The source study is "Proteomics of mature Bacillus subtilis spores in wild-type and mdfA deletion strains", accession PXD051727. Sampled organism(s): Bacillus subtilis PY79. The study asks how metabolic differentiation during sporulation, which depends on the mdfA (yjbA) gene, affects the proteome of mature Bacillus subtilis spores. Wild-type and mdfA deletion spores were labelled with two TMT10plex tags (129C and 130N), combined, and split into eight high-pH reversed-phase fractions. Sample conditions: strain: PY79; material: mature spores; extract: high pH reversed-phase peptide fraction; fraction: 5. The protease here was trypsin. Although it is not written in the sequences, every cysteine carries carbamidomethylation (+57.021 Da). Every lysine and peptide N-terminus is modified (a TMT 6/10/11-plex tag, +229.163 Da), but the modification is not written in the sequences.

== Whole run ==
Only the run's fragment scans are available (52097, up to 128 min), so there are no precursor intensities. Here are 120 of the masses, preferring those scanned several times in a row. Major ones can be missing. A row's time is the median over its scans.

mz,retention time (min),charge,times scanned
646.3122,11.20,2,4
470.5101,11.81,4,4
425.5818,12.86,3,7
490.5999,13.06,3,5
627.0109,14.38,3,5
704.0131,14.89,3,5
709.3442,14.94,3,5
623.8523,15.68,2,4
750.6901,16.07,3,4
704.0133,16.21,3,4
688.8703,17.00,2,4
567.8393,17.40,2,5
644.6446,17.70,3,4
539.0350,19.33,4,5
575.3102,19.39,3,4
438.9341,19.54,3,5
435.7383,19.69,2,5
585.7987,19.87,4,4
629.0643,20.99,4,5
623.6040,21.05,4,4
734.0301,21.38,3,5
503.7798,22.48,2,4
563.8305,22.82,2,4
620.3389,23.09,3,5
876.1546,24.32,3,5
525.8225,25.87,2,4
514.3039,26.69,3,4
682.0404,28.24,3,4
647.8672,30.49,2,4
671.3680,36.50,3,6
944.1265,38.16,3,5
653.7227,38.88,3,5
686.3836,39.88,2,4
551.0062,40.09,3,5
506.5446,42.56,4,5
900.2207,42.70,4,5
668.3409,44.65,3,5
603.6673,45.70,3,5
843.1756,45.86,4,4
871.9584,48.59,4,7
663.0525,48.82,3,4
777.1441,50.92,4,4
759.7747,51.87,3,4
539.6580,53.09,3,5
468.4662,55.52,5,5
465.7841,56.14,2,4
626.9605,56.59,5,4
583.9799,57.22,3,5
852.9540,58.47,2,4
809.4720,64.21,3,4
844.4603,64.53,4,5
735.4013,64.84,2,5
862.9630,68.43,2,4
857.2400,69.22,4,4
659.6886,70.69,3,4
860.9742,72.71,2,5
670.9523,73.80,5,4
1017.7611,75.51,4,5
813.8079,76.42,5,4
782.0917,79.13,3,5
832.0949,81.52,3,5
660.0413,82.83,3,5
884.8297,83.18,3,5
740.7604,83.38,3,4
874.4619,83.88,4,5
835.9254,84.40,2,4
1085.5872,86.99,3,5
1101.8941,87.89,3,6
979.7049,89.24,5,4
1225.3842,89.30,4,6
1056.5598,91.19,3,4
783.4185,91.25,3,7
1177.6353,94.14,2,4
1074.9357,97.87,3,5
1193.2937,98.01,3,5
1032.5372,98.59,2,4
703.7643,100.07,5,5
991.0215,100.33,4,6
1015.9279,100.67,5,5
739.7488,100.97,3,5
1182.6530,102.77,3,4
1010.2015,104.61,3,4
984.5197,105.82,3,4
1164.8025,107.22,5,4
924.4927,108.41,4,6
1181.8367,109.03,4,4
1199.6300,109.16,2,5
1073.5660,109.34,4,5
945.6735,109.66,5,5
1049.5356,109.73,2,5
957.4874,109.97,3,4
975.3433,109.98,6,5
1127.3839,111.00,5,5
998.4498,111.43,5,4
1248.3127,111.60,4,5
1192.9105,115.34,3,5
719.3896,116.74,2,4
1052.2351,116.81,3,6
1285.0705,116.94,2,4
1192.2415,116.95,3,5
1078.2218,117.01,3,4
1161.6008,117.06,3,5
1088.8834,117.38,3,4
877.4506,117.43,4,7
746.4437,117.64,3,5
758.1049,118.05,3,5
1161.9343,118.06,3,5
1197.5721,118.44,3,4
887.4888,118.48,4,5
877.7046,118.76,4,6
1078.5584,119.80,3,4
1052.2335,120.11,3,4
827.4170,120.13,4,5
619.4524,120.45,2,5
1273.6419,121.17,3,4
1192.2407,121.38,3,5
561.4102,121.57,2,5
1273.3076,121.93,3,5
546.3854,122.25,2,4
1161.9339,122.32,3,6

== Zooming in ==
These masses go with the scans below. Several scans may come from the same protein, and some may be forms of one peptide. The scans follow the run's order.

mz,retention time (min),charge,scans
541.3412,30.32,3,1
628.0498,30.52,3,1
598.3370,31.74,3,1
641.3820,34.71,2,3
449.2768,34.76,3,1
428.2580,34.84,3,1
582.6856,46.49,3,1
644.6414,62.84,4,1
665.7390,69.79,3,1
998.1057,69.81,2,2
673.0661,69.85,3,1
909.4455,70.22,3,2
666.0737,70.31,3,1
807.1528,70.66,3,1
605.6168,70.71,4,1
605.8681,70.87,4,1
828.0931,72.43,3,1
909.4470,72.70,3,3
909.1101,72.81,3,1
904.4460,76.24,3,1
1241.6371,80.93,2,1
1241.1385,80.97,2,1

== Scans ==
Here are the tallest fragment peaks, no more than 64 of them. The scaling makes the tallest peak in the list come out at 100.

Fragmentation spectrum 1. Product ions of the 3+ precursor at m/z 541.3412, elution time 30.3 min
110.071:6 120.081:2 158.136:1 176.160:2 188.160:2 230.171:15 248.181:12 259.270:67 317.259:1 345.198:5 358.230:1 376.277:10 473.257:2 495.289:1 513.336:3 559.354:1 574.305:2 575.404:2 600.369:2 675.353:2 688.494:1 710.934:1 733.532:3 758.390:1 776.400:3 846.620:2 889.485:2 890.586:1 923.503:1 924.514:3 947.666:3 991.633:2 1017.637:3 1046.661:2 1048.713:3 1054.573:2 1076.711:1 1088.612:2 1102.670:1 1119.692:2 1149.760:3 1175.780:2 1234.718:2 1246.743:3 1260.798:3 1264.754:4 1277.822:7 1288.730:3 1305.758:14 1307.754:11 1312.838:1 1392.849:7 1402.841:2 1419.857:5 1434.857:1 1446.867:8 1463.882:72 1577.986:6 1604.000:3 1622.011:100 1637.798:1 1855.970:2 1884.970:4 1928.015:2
Assignments: {"376.277": "y1+", "733.532": "y2+", "846.620": "y3+", "947.666": "y4+", "1048.713": "y5+", "1149.760": "y6+", "1277.822": "y7+", "345.198": "b1+", "473.257": "b2+", "574.305": "b3+", "675.353": "b4+", "776.400": "b5+", "889.485": "b6+", "1246.743": "b7+", "1260.798": "y7-NH3+", "758.390": "b5-H2O+", "1622.011": "precursor+", "230.171": "intact tag"}
Best match: DQTTTIKK, probability 90%

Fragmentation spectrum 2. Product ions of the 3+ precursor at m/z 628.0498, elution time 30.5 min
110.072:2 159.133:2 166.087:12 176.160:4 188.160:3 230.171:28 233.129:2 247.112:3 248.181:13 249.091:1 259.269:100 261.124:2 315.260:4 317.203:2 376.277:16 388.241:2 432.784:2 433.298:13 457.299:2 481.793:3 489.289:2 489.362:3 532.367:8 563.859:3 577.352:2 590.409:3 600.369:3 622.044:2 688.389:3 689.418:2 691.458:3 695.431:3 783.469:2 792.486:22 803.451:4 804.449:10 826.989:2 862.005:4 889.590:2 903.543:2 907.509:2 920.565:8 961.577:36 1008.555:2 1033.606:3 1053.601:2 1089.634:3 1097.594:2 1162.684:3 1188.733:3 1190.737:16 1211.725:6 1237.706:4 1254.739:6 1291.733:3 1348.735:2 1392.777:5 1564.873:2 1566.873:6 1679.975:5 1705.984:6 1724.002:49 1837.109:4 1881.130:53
Assignments: {"376.277": "y1+", "489.362": "y2+", "590.409": "y3+", "691.458": "y4+", "920.565": "y6+", "317.203": "b1+", "388.241": "b2+", "489.289": "b3+", "961.577": "b5+", "1089.634": "b6+", "1291.733": "b8+", "1392.777": "b9+", "903.543": "y6-NH3+", "622.044": "precursor-NH3+++", "1881.130": "precursor+", "230.171": "intact tag"}
Best match: SATKDQTTTIK isolated at M+1, probability 99%

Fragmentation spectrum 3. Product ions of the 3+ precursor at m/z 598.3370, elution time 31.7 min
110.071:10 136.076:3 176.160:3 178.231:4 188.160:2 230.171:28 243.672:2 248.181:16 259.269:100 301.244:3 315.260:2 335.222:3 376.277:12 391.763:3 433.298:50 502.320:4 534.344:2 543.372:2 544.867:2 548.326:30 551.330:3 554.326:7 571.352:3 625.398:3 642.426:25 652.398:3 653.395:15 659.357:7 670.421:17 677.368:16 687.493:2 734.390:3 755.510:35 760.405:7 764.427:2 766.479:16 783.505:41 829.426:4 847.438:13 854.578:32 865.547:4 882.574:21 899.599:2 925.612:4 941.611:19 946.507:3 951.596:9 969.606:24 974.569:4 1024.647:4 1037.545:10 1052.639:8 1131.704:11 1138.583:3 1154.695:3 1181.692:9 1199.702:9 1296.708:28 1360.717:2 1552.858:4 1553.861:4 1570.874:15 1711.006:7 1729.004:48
Assignments: {"376.277": "y1+", "433.298": "y2+", "548.326": "y3+", "677.368": "y4+", "571.352": "b3+", "670.421": "b4+", "783.505": "b5+", "882.574": "b6+", "969.606": "b7+", "1360.717": "b10+", "659.357": "y4-H2O+", "760.405": "y5-CH4SO+", "847.438": "y6-CH4SO+", "946.507": "y7-CH4SO+", "554.326": "b3-NH3+", "653.395": "b4-NH3+", "766.479": "b5-NH3+", "865.547": "b6-NH3+", "951.596": "b7-H2O+", "1052.639": "b8-CH4SO+", "1181.692": "b9-CH4SO+", "1296.708": "b10-CH4SO+", "642.426": "a4+", "755.510": "a5+", "854.578": "a6+", "941.611": "a7+", "230.171": "intact tag"}
Best match: RQGVLVSM(+15.99)EN(+0.98)GK, probability 99%

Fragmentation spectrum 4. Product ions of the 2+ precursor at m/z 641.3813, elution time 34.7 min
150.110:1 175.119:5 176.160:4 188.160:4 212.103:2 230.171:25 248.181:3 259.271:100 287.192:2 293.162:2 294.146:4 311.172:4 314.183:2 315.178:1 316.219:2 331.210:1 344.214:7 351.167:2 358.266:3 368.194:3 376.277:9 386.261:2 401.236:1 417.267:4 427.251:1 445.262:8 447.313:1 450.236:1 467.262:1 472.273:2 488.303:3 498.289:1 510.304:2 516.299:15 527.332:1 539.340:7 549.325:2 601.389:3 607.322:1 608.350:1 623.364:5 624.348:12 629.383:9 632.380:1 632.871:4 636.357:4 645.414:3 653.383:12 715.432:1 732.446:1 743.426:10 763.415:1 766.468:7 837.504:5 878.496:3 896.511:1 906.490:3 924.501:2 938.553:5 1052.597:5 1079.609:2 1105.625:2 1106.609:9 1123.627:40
Assignments: {"376.277": "y1+", "539.340": "y2+", "653.383": "y3+", "766.468": "y4+", "837.504": "y5+", "938.553": "y6+", "344.214": "b1+", "445.262": "b2+", "516.299": "b3+", "629.383": "b4+", "743.426": "b5+", "906.490": "b6+", "358.266": "y1-H2O+", "636.357": "y3-NH3+", "427.251": "b2-H2O+", "498.289": "b3-H2O+", "316.219": "a1+", "417.267": "a2+", "488.303": "a3+", "601.389": "a4+", "715.432": "a5+", "878.496": "a6+", "632.380": "precursor-H2O++", "632.871": "precursor-NH3++", "230.171": "intact tag"}
Best match: NTAINYK, probability 99%

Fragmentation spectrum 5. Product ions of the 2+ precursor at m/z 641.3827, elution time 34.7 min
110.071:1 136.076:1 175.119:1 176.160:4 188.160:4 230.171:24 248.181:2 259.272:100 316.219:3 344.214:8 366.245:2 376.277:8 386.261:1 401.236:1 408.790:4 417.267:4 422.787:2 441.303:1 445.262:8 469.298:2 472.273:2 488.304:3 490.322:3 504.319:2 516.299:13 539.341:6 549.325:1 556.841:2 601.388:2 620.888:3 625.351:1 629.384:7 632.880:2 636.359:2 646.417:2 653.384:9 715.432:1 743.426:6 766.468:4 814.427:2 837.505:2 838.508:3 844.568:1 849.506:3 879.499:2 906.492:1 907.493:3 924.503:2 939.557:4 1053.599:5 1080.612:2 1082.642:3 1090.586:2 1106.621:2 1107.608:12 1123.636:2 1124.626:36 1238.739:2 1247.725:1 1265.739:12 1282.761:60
The same precursor as scan 4 and at about the same time. Shared peaks include that scan's b4+, b5+, b6+, y1+, y2+, y3+, y4+ and y5+.
Assignments: {"376.277": "y1+", "539.341": "y2+", "653.384": "y3+", "766.468": "y4+", "837.505": "y5+", "344.214": "b1+", "445.262": "b2+", "516.299": "b3+", "629.384": "b4+", "743.426": "b5+", "906.492": "b6+", "636.359": "y3-NH3+", "316.219": "a1+", "417.267": "a2+", "488.304": "a3+", "601.388": "a4+", "715.432": "a5+", "136.076": "imm(Y)", "230.171": "intact tag"}
Best match: NTAINYK, probability 99%

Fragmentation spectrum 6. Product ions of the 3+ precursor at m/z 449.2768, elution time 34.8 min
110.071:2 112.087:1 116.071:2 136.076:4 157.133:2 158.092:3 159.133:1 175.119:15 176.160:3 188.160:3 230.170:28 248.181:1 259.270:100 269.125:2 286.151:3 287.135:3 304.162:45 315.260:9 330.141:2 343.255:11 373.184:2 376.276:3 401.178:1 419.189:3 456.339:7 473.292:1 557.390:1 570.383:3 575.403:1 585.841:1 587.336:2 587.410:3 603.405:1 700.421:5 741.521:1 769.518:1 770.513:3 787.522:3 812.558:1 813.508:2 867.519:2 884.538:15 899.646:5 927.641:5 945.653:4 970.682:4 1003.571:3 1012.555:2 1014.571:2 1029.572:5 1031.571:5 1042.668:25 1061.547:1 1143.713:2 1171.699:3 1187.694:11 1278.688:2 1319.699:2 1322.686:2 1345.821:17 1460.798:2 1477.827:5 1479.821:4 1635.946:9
Assignments: {"175.119": "y1+", "304.162": "y2+", "419.189": "y3+", "1003.571": "y6+", "343.255": "b1+", "456.339": "b2+", "570.383": "b3+", "927.641": "b4+", "1042.668": "b5+", "158.092": "y1-NH3+", "286.151": "y2-H2O+", "287.135": "y2-NH3+", "401.178": "y3-H2O+", "315.260": "a1+", "899.646": "a4+", "1345.821": "precursor+", "587.336": "internal NKN(+0.98)", "700.421": "internal LNKN(+0.98)", "112.087": "imm(R-NH3)", "230.170": "intact tag"}
Best match: ILNKN(+0.98)ER, probability 99%

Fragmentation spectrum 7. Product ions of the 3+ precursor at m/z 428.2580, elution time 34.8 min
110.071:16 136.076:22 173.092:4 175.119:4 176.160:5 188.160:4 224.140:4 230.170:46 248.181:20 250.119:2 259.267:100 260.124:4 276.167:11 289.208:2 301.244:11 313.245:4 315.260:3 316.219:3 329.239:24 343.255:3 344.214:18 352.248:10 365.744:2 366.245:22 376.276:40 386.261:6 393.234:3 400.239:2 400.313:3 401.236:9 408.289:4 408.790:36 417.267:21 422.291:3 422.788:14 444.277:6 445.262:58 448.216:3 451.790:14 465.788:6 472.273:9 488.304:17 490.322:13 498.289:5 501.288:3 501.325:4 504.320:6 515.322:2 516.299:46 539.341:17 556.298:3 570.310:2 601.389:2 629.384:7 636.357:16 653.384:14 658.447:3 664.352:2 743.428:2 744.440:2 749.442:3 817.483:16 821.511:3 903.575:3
Assignments: {"376.276": "y1+", "539.341": "y2+", "653.384": "y3+", "344.214": "b1+", "445.262": "b2+", "516.299": "b3+", "629.384": "b4+", "743.428": "b5+", "636.357": "y3-NH3+", "749.442": "y4-NH3+", "498.289": "b3-H2O+", "316.219": "a1+", "417.267": "a2+", "488.304": "a3+", "601.389": "a4+", "136.076": "imm(Y)", "230.170": "intact tag"}
Best match: NTAINYK isolated at M+1, probability 99%

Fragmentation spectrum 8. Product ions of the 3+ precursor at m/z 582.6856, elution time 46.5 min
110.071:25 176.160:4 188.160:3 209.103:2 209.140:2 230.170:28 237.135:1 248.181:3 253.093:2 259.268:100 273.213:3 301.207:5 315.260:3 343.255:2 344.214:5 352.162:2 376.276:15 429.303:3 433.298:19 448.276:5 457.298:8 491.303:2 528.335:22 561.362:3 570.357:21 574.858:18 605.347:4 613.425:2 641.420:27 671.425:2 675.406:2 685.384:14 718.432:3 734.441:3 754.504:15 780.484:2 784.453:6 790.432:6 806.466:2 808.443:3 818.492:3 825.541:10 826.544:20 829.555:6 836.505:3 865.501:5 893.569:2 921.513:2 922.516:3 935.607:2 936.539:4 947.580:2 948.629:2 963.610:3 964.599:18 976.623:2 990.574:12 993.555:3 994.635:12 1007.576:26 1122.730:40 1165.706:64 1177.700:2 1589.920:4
Assignments: {"376.276": "y1+", "433.298": "y2+", "570.357": "y3+", "685.384": "y4+", "784.453": "y5+", "921.513": "y6+", "344.214": "b1+", "457.298": "b2+", "528.335": "b3+", "641.420": "b4+", "754.504": "b5+", "825.541": "b6+", "429.303": "a2+", "613.425": "a4+", "352.162": "internal HVD", "110.071": "imm(H)", "230.170": "intact tag"}
Best match: NIAIIAHVDHGK, probability 99%

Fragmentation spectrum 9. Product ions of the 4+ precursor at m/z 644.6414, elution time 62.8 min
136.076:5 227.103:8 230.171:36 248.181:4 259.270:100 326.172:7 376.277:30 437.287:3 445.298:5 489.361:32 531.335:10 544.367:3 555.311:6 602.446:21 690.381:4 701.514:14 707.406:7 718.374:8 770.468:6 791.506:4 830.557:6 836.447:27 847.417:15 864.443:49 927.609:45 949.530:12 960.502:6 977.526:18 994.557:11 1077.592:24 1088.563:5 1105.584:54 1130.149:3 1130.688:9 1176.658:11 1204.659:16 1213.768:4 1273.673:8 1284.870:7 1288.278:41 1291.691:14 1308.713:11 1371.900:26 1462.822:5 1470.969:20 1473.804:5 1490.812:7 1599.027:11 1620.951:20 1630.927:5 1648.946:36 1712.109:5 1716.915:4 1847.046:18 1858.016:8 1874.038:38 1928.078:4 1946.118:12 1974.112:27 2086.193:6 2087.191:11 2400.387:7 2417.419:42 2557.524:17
Assignments: {"376.277": "y1+", "489.361": "y2+", "602.446": "y3+", "701.514": "y4+", "830.557": "y5+", "927.609": "y6+", "1284.870": "y7+", "1371.900": "y8+", "1470.969": "y9+", "1599.027": "y10+", "1712.109": "y11+", "864.443": "b5+", "977.526": "b6+", "1105.584": "b7+", "1204.659": "b8+", "1291.691": "b9+", "1648.946": "b10+", "1974.112": "b13+", "2087.191": "b14+", "791.506": "y10-NH3++", "555.311": "b3-NH3+", "718.374": "b4-NH3+", "847.417": "b5-NH3+", "960.502": "b6-NH3+", "1088.563": "b7-NH3+", "1273.673": "b9-H2O+", "1630.927": "b10-H2O+", "1858.016": "b12-NH3+", "836.447": "a5+", "949.530": "a6+", "1077.592": "a7+", "1176.658": "a8+", "1620.951": "a10+", "1946.118": "a13+", "1288.278": "precursor++", "227.103": "internal PE", "326.172": "internal PEV", "445.298": "internal SK", "544.367": "internal VSK", "136.076": "imm(Y)", "230.171": "intact tag"}
Best match: REGYELQVSKPEVIIK, probability 99%

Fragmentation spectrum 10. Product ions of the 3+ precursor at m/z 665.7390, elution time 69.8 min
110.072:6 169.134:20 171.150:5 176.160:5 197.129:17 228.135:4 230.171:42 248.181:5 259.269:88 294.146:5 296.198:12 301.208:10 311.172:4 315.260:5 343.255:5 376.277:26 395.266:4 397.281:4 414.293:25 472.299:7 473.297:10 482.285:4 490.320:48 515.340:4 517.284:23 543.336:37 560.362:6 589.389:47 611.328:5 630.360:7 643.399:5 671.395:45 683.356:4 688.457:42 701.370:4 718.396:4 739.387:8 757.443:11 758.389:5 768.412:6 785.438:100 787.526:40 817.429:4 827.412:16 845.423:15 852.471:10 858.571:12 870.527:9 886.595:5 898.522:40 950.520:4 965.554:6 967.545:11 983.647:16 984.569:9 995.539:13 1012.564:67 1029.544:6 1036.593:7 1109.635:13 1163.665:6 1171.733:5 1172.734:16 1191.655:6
Assignments: {"376.277": "y1+", "490.320": "y2+", "589.389": "y3+", "688.457": "y4+", "787.526": "y5+", "886.595": "y6+", "983.647": "y7+", "301.208": "b1+", "414.293": "b2+", "543.336": "b3+", "671.395": "b4+", "785.438": "b5+", "898.522": "b6+", "1012.564": "b7+", "473.297": "y2-NH3+", "768.412": "b5-NH3+", "995.539": "b7-NH3+", "1191.655": "b9-NH3+", "515.340": "a3+", "643.399": "a4+", "757.443": "a5+", "870.527": "a6+", "984.569": "a7+", "169.134": "internal PV-CO", "197.129": "internal PV", "228.135": "internal NL", "296.198": "internal PVV", "311.172": "internal NPV", "395.266": "internal PVVV", "397.281": "internal VVVV", "230.171": "intact tag"}
Best match: ALEQNLNPVVVVNK, probability 99%

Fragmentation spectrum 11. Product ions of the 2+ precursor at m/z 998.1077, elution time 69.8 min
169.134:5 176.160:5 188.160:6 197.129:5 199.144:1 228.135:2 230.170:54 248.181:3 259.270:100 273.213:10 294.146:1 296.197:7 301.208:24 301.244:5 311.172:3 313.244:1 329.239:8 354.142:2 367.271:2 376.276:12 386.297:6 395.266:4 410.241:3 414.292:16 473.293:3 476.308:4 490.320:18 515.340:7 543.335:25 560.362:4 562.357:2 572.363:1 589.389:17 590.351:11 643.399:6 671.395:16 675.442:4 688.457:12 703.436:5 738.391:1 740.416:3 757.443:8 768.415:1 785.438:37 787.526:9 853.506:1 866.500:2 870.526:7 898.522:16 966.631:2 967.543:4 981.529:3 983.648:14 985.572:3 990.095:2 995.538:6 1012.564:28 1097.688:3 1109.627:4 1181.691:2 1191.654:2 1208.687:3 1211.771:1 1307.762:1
Same neutral mass as scan 10, in a different charge state and at about the same time. Shared peaks include scan 10's b6+, b7+, y1+, y2+, y3+, y4+, y5+ and y7+.
Assignments: {"376.276": "y1+", "490.320": "y2+", "589.389": "y3+", "688.457": "y4+", "787.526": "y5+", "983.648": "y7+", "1097.688": "y8+", "301.208": "b1+", "414.292": "b2+", "543.335": "b3+", "671.395": "b4+", "785.438": "b5+", "898.522": "b6+", "1012.564": "b7+", "1109.627": "b8+", "1208.687": "b9+", "1307.762": "b10+", "473.293": "y2-NH3+", "572.363": "y3-NH3+", "768.415": "b5-NH3+", "995.538": "b7-NH3+", "1191.654": "b9-NH3+", "273.213": "a1+", "386.297": "a2+", "515.340": "a3+", "643.399": "a4+", "757.443": "a5+", "870.526": "a6+", "169.134": "internal PV-CO", "197.129": "internal PV", "199.144": "internal VV", "228.135": "internal NL", "296.197": "internal PVV", "311.172": "internal NPV", "395.266": "internal PVVV", "410.241": "internal NPVV", "230.170": "intact tag"}
Best match: ALEQNLNPVVVVNK, probability 99%

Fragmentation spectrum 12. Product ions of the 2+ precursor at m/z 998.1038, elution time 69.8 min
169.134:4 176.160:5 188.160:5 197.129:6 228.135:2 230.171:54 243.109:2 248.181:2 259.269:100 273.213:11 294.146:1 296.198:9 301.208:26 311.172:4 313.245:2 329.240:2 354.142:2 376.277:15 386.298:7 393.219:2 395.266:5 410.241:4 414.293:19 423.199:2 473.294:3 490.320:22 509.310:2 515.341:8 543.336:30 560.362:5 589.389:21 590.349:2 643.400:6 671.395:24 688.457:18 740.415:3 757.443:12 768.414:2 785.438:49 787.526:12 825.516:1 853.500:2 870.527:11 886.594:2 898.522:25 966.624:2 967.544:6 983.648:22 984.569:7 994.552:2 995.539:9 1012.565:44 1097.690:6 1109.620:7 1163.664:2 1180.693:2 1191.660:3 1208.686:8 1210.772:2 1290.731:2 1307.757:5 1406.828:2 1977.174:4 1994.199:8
Same neutral mass as scan 10, at another charge and at about the same time. Shared peaks include that scan's b7+, y1+, y2+, y3+, y4+, y5+, y6+ and y7+.
Assignments: {"376.277": "y1+", "490.320": "y2+", "589.389": "y3+", "688.457": "y4+", "787.526": "y5+", "886.594": "y6+", "983.648": "y7+", "1097.690": "y8+", "1210.772": "y9+", "301.208": "b1+", "414.293": "b2+", "543.336": "b3+", "671.395": "b4+", "785.438": "b5+", "898.522": "b6+", "1012.565": "b7+", "1109.620": "b8+", "1208.686": "b9+", "1307.757": "b10+", "1406.828": "b11+", "473.294": "y2-NH3+", "966.624": "y7-NH3+", "768.414": "b5-NH3+", "994.552": "b7-H2O+", "995.539": "b7-NH3+", "1191.660": "b9-NH3+", "1290.731": "b10-NH3+", "273.213": "a1+", "386.298": "a2+", "515.341": "a3+", "643.400": "a4+", "757.443": "a5+", "870.527": "a6+", "984.569": "a7+", "1180.693": "a9+", "169.134": "internal PV-CO", "197.129": "internal PV", "228.135": "internal NL", "243.109": "internal QN", "296.198": "internal PVV", "311.172": "internal NPV", "395.266": "internal PVVV", "410.241": "internal NPVV", "230.171": "intact tag"}
Best match: ALEQNLNPVVVVNK, probability 99%

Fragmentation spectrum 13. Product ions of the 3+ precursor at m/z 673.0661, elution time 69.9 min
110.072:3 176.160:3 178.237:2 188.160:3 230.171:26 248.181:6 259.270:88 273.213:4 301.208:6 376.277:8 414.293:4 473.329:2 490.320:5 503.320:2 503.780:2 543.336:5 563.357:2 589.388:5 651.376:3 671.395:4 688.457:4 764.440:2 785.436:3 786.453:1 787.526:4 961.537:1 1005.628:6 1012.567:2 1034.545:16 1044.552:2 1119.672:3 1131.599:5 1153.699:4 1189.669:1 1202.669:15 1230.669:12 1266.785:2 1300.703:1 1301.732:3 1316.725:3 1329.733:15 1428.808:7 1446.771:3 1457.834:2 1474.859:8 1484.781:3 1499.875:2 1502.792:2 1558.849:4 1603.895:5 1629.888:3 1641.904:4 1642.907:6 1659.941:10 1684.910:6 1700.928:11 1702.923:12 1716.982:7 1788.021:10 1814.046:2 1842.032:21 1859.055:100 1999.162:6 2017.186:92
Assignments: none
Best match: unidentified

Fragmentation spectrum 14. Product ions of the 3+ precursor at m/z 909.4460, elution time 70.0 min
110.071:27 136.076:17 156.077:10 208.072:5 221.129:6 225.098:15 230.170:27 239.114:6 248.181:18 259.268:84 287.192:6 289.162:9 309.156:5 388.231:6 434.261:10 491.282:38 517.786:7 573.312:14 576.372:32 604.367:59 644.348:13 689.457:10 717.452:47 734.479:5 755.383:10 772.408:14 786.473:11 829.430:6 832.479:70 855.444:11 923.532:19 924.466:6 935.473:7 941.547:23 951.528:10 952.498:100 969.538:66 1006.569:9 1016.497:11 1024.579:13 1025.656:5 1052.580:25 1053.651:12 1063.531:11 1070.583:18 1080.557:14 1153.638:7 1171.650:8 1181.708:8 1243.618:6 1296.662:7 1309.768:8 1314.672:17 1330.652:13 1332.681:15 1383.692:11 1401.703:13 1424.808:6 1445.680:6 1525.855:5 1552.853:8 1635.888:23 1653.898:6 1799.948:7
Assignments: {"289.162": "y3+", "388.231": "y4+", "573.312": "y6+", "644.348": "y7+", "772.408": "y8+", "1016.497": "y10+", "287.192": "b1+", "434.261": "b2+", "491.282": "b3+", "604.367": "b4+", "717.452": "b5+", "832.479": "b6+", "969.538": "b7+", "1070.583": "b8+", "1332.681": "b10+", "755.383": "y8-NH3+", "855.444": "y9-CH4SO+", "952.498": "y10-CH4SO+", "1080.557": "y11-CH4SO+", "1243.618": "y12-CH4SO+", "1330.652": "y13-CH4SO+", "1445.680": "y14-CH4SO+", "951.528": "b7-H2O+", "1052.580": "b8-H2O+", "1314.672": "b10-H2O+", "1401.703": "b11-H2O+", "576.372": "a4+", "689.457": "a5+", "941.547": "a7+", "239.114": "internal HT", "110.071": "imm(H)", "136.076": "imm(Y)", "230.170": "intact tag"}
Best match: GFGILN(+0.98)HTFDSYQPM(+15.99)QAGQVGGR, probability 98%

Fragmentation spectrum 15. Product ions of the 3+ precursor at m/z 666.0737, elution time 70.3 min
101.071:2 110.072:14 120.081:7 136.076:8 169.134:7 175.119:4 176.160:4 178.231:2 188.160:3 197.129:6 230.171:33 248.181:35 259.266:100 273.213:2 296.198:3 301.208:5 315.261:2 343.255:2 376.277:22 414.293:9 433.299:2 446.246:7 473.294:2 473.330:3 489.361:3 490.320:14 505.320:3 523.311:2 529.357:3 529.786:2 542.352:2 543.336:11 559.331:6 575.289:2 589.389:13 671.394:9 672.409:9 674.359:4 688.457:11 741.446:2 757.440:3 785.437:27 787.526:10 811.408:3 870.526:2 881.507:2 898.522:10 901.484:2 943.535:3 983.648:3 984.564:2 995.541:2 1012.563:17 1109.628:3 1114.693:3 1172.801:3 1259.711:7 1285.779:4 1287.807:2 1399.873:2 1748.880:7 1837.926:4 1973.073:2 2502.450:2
Assignments: {"376.277": "y1+", "490.320": "y2+", "589.389": "y3+", "688.457": "y4+", "787.526": "y5+", "983.648": "y7+", "301.208": "b1+", "414.293": "b2+", "543.336": "b3+", "671.394": "b4+", "785.437": "b5+", "898.522": "b6+", "1012.563": "b7+", "1109.628": "b8+", "473.294": "y2-NH3+", "995.541": "b7-NH3+", "273.213": "a1+", "757.440": "a5+", "870.526": "a6+", "984.564": "a7+", "296.198": "internal PVV", "101.071": "imm(Q)", "230.171": "intact tag"}
Best match: ALEQNLNPVVVVNK isolated at M+1, probability 99%

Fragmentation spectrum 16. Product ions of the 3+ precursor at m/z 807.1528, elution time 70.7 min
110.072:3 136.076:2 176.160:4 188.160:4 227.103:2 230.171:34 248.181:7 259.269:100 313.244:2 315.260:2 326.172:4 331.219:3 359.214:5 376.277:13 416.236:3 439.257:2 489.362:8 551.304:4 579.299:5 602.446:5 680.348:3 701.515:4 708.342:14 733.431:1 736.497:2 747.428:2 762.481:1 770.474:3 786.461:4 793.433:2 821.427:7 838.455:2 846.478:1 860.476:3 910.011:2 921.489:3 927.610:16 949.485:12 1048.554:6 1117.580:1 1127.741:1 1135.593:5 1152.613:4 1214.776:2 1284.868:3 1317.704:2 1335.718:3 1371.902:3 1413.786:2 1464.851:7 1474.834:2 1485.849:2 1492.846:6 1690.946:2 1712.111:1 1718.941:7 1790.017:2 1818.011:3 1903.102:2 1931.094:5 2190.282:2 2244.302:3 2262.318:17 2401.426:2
Relative to scan 9, this peptide measures about 156.10 Da lighter. The peaks in common include scan 9's y1+, y2+, y3+, y4+, y6+, y7+, y8+ and y11+. Moved by the same mass: scan 9's b5+ to 708.342 (b4+ here), b6+ to 821.427 (b5+ here), b7+ to 949.485 (b6+ here), b8+ to 1048.554 (b7+ here), b9+ to 1135.593 (b8+ here).
Assignments: {"376.277": "y1+", "489.362": "y2+", "602.446": "y3+", "701.515": "y4+", "927.610": "y6+", "1284.868": "y7+", "1371.902": "y8+", "1712.111": "y11+", "359.214": "b1+", "416.236": "b2+", "579.299": "b3+", "708.342": "b4+", "821.427": "b5+", "949.485": "b6+", "1048.554": "b7+", "1135.593": "b8+", "1492.846": "b9+", "1718.941": "b11+", "1818.011": "b12+", "1931.094": "b13+", "1117.580": "b8-H2O+", "1474.834": "b9-H2O+", "331.219": "a1+", "551.304": "a3+", "680.348": "a4+", "793.433": "a5+", "921.489": "a6+", "1464.851": "a9+", "1690.946": "a11+", "1790.017": "a12+", "1903.102": "a13+", "326.172": "internal PEV", "439.257": "internal PEVI", "136.076": "imm(Y)", "230.171": "intact tag"}
Best match: EGYELQVSKPEVIIK, probability 99%

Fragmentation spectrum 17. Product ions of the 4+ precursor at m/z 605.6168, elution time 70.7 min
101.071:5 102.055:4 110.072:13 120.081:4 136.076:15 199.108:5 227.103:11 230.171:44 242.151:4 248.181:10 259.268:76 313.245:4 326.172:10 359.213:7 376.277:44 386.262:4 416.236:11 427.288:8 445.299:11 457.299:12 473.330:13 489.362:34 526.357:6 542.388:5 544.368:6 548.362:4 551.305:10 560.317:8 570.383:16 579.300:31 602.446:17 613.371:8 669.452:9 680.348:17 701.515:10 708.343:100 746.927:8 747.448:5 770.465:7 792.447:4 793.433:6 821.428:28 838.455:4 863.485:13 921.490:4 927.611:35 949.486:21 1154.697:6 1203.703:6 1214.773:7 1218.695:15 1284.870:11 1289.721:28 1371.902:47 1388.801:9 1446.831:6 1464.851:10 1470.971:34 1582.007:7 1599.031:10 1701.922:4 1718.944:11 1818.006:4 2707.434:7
Same neutral mass as scan 16, at another charge and at about the same time. Shared peaks include scan 16's b12+, y1+, y2+, y3+, y4+, y6+, y7+ and y8+.
Assignments: {"376.277": "y1+", "489.362": "y2+", "602.446": "y3+", "701.515": "y4+", "927.611": "y6+", "1284.870": "y7+", "1371.902": "y8+", "1470.971": "y9+", "1599.031": "y10+", "359.213": "b1+", "416.236": "b2+", "579.300": "b3+", "708.343": "b4+", "821.428": "b5+", "949.486": "b6+", "746.927": "b9++", "1718.944": "b11+", "1818.006": "b12+", "1582.007": "y10-NH3+", "1701.922": "b11-NH3+", "551.305": "a3+", "680.348": "a4+", "793.433": "a5+", "921.490": "a6+", "199.108": "internal PE-CO", "227.103": "internal PE", "242.151": "internal LQ", "326.172": "internal PEV", "427.288": "internal SK-H2O", "445.299": "internal SK", "526.357": "internal VSK-H2O", "544.368": "internal VSK", "101.071": "imm(Q)", "102.055": "imm(E)", "136.076": "imm(Y)", "230.171": "intact tag"}
Best match: EGYELQVSKPEVIIK, probability 99%

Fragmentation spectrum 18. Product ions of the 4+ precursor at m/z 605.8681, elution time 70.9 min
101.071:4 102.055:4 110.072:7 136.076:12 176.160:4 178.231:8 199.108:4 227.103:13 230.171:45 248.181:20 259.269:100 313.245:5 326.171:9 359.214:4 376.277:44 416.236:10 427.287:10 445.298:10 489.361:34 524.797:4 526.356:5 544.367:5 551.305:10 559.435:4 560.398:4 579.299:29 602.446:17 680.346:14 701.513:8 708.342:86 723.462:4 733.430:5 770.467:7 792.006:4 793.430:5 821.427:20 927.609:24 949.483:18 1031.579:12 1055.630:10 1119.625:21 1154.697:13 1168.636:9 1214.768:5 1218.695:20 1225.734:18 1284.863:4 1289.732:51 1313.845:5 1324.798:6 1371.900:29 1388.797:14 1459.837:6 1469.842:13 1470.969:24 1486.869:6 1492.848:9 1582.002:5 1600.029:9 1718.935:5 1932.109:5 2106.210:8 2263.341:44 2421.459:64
Assignments: {"376.277": "y1+", "489.361": "y2+", "602.446": "y3+", "701.513": "y4+", "927.609": "y6+", "1284.863": "y7+", "1371.900": "y8+", "1470.969": "y9+", "359.214": "b1+", "416.236": "b2+", "579.299": "b3+", "708.342": "b4+", "821.427": "b5+", "949.483": "b6+", "1492.848": "b9+", "1718.935": "b11+", "1582.002": "y10-NH3+", "551.305": "a3+", "680.346": "a4+", "793.430": "a5+", "326.171": "internal PEV", "526.356": "internal VSK-H2O", "544.367": "internal VSK", "101.071": "imm(Q)", "102.055": "imm(E)", "136.076": "imm(Y)", "230.171": "intact tag"}
Best match: EGYELQVSKPEVIIK isolated at M+1, probability 99%

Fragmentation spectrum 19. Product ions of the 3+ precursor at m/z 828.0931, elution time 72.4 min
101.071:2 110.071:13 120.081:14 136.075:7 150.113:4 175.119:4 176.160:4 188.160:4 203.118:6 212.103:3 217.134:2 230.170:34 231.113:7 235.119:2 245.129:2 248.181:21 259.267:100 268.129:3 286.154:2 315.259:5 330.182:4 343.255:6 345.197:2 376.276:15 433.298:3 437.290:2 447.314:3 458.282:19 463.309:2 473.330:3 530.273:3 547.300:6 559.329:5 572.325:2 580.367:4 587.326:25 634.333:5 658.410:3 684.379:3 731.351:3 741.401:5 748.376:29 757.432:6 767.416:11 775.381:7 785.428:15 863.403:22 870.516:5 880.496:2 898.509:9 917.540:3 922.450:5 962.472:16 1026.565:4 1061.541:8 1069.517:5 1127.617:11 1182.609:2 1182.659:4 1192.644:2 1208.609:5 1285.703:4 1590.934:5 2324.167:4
Assignments: {"175.119": "y1+", "547.300": "y5+", "634.333": "y6+", "748.376": "y7+", "863.403": "y8+", "962.472": "y9+", "1061.541": "y10+", "1208.609": "y11+", "343.255": "b1+", "458.282": "b2+", "587.326": "b3+", "684.379": "b4+", "785.428": "b5+", "898.509": "b6+", "1026.565": "b7+", "286.154": "y3-NH3+", "530.273": "y5-NH3+", "731.351": "y7-NH3+", "767.416": "b5-H2O+", "880.496": "b6-H2O+", "315.259": "a1+", "559.329": "a3+", "757.432": "a5+", "870.516": "a6+", "217.134": "internal PF-CO", "245.129": "internal PF", "101.071": "imm(Q)", "120.081": "imm(F)", "230.170": "intact tag"}
Best match: IDEPTLQM(+15.99)TFVVN(+0.98)NSPFAGR, probability 98%

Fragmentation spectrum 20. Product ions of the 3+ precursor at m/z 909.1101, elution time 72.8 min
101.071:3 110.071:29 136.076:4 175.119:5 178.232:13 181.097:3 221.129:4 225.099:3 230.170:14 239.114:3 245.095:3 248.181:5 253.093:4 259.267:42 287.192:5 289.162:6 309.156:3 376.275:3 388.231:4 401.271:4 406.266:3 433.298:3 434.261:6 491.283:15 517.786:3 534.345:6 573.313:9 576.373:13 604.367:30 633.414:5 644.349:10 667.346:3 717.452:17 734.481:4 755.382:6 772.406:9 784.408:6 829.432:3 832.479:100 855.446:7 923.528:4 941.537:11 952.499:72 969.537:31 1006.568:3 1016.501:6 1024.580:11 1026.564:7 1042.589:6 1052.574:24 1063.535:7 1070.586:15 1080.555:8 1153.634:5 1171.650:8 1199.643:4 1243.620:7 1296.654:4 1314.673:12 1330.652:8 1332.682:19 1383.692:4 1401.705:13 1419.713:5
Against scan 14, this peptide measures about 1.01 Da lighter. Shared peaks include scan 14's b4+, b5+, y3+, y4+, y6+, y7+, y8+ and y10+.
Assignments: {"175.119": "y1+", "289.162": "y3+", "388.231": "y4+", "573.313": "y6+", "644.349": "y7+", "772.406": "y8+", "1016.501": "y10+", "287.192": "b1+", "434.261": "b2+", "491.283": "b3+", "604.367": "b4+", "717.452": "b5+", "755.382": "y8-NH3+", "855.446": "y9-CH4SO+", "952.499": "y10-CH4SO+", "1080.555": "y11-CH4SO+", "1243.620": "y12-CH4SO+", "1330.652": "y13-CH4SO+", "1052.574": "b8-NH3+", "1199.643": "b9-NH3+", "1314.673": "b10-NH3+", "1401.705": "b11-NH3+", "406.266": "a2+", "576.373": "a4+", "101.071": "imm(Q)", "110.071": "imm(H)", "136.076": "imm(Y)", "230.170": "intact tag"}
Best match: GFGILNHTFDSYQPM(+15.99)QAGQVGGR, probability 90%

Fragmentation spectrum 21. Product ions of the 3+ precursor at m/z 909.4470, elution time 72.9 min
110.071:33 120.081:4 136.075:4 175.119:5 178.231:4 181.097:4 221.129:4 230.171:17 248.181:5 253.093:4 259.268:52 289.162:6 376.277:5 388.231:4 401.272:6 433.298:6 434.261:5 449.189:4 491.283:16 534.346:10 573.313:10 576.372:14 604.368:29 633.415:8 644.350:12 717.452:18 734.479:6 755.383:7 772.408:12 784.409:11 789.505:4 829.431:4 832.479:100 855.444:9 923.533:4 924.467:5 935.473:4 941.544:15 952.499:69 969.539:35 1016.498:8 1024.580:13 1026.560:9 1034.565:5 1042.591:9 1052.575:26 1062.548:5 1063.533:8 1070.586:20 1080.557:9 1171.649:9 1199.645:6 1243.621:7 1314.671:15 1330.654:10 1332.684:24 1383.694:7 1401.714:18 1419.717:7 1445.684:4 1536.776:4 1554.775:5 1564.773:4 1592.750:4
Same precursor as scan 14, but 3 min later. Recurring here: scan 14's b8+, b10+, y3+, y4+, y6+, y7+, y8+ and y10+.
Assignments: {"175.119": "y1+", "289.162": "y3+", "388.231": "y4+", "573.313": "y6+", "644.350": "y7+", "772.408": "y8+", "1016.498": "y10+", "434.261": "b2+", "491.283": "b3+", "604.368": "b4+", "717.452": "b5+", "832.479": "b6+", "969.539": "b7+", "1070.586": "b8+", "1332.684": "b10+", "1419.717": "b11+", "755.383": "y8-NH3+", "855.444": "y9-CH4SO+", "952.499": "y10-CH4SO+", "1080.557": "y11-CH4SO+", "1243.621": "y12-CH4SO+", "1330.654": "y13-CH4SO+", "1445.684": "y14-CH4SO+", "1592.750": "y15-CH4SO+", "1052.575": "b8-H2O+", "1199.645": "b9-H2O+", "1314.671": "b10-H2O+", "1401.714": "b11-H2O+", "1564.773": "b12-H2O+", "576.372": "a4+", "941.544": "a7+", "1042.591": "a8+", "253.093": "internal N(+0.98)H", "110.071": "imm(H)", "120.081": "imm(F)", "136.075": "imm(Y)", "230.171": "intact tag"}
Best match: GFGILN(+0.98)HTFDSYQPM(+15.99)QAGQVGGR, probability 98%

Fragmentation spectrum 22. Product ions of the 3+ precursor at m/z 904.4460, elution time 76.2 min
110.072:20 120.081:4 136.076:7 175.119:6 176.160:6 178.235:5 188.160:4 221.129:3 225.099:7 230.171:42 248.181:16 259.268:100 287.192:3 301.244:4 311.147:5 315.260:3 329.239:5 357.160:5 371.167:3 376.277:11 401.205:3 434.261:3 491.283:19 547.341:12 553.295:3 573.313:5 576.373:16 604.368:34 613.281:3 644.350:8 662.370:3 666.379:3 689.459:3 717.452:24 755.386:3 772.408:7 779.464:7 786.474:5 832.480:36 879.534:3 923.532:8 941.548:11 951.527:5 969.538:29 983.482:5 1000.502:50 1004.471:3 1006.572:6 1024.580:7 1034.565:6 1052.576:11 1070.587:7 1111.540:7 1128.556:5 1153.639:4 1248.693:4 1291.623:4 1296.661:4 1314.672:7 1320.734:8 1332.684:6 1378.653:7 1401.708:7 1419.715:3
Assignments: {"175.119": "y1+", "573.313": "y6+", "644.350": "y7+", "772.408": "y8+", "1000.502": "y10+", "1128.556": "y11+", "1291.623": "y12+", "1378.653": "y13+", "287.192": "b1+", "434.261": "b2+", "491.283": "b3+", "604.368": "b4+", "717.452": "b5+", "832.480": "b6+", "969.538": "b7+", "1070.587": "b8+", "1332.684": "b10+", "1419.715": "b11+", "755.386": "y8-NH3+", "983.482": "y10-NH3+", "1111.540": "y11-NH3+", "951.527": "b7-H2O+", "1052.576": "b8-H2O+", "1314.672": "b10-H2O+", "1401.708": "b11-H2O+", "576.373": "a4+", "689.459": "a5+", "941.548": "a7+", "357.160": "internal QPM", "613.281": "internal PMQAGQ", "110.072": "imm(H)", "120.081": "imm(F)", "136.076": "imm(Y)", "230.171": "intact tag"}
Best match: GFGILN(+0.98)HTFDSYQPMQAGQVGGR isolated at M+1, probability 90%

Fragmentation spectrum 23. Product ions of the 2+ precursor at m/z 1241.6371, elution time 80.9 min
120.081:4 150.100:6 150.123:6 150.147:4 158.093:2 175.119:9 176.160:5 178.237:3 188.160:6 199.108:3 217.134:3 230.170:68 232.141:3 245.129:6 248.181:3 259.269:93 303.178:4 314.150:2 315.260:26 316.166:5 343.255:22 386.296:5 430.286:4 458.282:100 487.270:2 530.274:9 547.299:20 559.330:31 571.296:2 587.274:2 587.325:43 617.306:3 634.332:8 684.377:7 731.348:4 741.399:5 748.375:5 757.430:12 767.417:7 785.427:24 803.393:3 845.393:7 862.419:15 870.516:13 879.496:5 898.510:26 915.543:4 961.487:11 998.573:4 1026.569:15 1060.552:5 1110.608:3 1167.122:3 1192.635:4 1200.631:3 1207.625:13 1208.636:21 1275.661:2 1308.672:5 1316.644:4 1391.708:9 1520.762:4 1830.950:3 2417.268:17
Assignments: {"175.119": "y1+", "232.141": "y2+", "303.178": "y3+", "547.299": "y5+", "634.332": "y6+", "748.375": "y7+", "862.419": "y8+", "961.487": "y9+", "1060.552": "y10+", "1207.625": "y11+", "1308.672": "y12+", "343.255": "b1+", "458.282": "b2+", "587.325": "b3+", "684.377": "b4+", "785.427": "b5+", "898.510": "b6+", "1026.569": "b7+", "158.093": "y1-NH3+", "530.274": "y5-NH3+", "617.306": "y6-NH3+", "731.348": "y7-NH3+", "845.393": "y8-NH3+", "1391.708": "y13-CH4SO+", "1830.950": "y17-CH4SO+", "767.417": "b5-H2O+", "315.260": "a1+", "430.286": "a2+", "559.330": "a3+", "757.430": "a5+", "870.516": "a6+", "998.573": "a7+", "199.108": "internal PT", "217.134": "internal PF-CO", "245.129": "internal PF", "316.166": "internal PFA", "120.081": "imm(F)", "230.170": "intact tag", "1208.636": "y11+ iso1"}
Best match: IDEPTLQM(+15.99)TFVVNNSPFAGR isolated at M+1, probability 99%

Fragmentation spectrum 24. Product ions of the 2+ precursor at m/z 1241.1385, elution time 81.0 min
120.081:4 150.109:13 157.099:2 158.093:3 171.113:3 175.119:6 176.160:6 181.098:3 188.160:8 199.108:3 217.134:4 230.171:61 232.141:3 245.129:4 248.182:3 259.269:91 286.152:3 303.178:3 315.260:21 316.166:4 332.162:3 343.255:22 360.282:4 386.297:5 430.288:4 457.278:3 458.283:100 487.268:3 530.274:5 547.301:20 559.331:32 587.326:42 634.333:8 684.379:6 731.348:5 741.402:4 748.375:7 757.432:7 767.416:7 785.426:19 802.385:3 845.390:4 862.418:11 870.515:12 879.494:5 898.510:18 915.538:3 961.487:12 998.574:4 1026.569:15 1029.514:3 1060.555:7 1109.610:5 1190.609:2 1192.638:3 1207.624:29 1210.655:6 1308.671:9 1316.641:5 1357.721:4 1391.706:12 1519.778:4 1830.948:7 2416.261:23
Relative to scan 19, this peptide measures about 1.00 Da lighter. Shared peaks include scan 19's b4+, b5+, b6+, b7+, y1+, y5+, y6+ and y7+. Shifted by that mass: scan 19's y8+ to 862.418, y9+ to 961.487, y10+ to 1060.555, y11+ to 1207.624.
Assignments: {"175.119": "y1+", "232.141": "y2+", "303.178": "y3+", "547.301": "y5+", "634.333": "y6+", "748.375": "y7+", "862.418": "y8+", "961.487": "y9+", "1060.555": "y10+", "1207.624": "y11+", "1308.671": "y12+", "343.255": "b1+", "458.283": "b2+", "587.326": "b3+", "684.379": "b4+", "785.426": "b5+", "898.510": "b6+", "1026.569": "b7+", "158.093": "y1-NH3+", "286.152": "y3-NH3+", "530.274": "y5-NH3+", "731.348": "y7-NH3+", "845.390": "y8-NH3+", "1190.609": "y11-NH3+", "1391.706": "y13-CH4SO+", "1519.778": "y14-CH4SO+", "1830.948": "y17-CH4SO+", "767.416": "b5-H2O+", "1109.610": "b8-CH4SO+", "1210.655": "b9-CH4SO+", "1357.721": "b10-CH4SO+", "315.260": "a1+", "430.288": "a2+", "559.331": "a3+", "757.432": "a5+", "870.515": "a6+", "998.574": "a7+", "171.113": "internal PT-CO", "181.098": "internal PT-H2O", "199.108": "internal PT", "217.134": "internal PF-CO", "245.129": "internal PF", "316.166": "internal PFA", "332.162": "internal SPF", "120.081": "imm(F)", "230.171": "intact tag"}
Best match: IDEPTLQM(+15.99)TFVVNNSPFAGR, probability 99%

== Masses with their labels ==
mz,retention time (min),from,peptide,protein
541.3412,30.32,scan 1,DQTTTIKK,bipA
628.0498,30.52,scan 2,SATKDQTTTIK isolated at M+1,bipA
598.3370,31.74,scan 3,RQGVLVSM(+15.99)EN(+0.98)GK,bipA
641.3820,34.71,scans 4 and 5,NTAINYK,bipA
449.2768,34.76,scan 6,ILNKN(+0.98)ER,bipA
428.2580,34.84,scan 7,NTAINYK isolated at M+1,bipA
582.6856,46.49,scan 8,NIAIIAHVDHGK,bipA
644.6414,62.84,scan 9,REGYELQVSKPEVIIK,bipA
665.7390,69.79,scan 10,ALEQNLNPVVVVNK,bipA
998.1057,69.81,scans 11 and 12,ALEQNLNPVVVVNK,bipA
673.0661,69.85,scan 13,unknown,-
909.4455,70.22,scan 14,GFGILN(+0.98)HTFDSYQPM(+15.99)QAGQVGGR,bipA
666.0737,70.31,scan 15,ALEQNLNPVVVVNK isolated at M+1,bipA
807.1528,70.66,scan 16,EGYELQVSKPEVIIK,bipA
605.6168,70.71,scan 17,EGYELQVSKPEVIIK,bipA
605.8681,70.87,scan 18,EGYELQVSKPEVIIK isolated at M+1,bipA
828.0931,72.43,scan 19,IDEPTLQM(+15.99)TFVVN(+0.98)NSPFAGR,bipA
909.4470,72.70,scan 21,GFGILN(+0.98)HTFDSYQPM(+15.99)QAGQVGGR,bipA
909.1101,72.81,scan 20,GFGILNHTFDSYQPM(+15.99)QAGQVGGR,bipA
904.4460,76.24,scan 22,GFGILN(+0.98)HTFDSYQPMQAGQVGGR isolated at M+1,bipA
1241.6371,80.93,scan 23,IDEPTLQM(+15.99)TFVVNNSPFAGR isolated at M+1,bipA
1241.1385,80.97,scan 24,IDEPTLQM(+15.99)TFVVNNSPFAGR,bipA

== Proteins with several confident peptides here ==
- Scans 1, 2, 3, 4, 5, 6, 7, 8, 9, 10, 11, 12, 14, 15, 16, 17, 18, 19, 20, 21, 22, 23 and 24: 11 peptides of Large ribosomal subunit assembly factor BipA (bipA, O07631). These scans cover residues 9-20, 62-68, 118-131, 304-323, 377-392, 463-497, 550-561 and 593-599 of its 612 residues.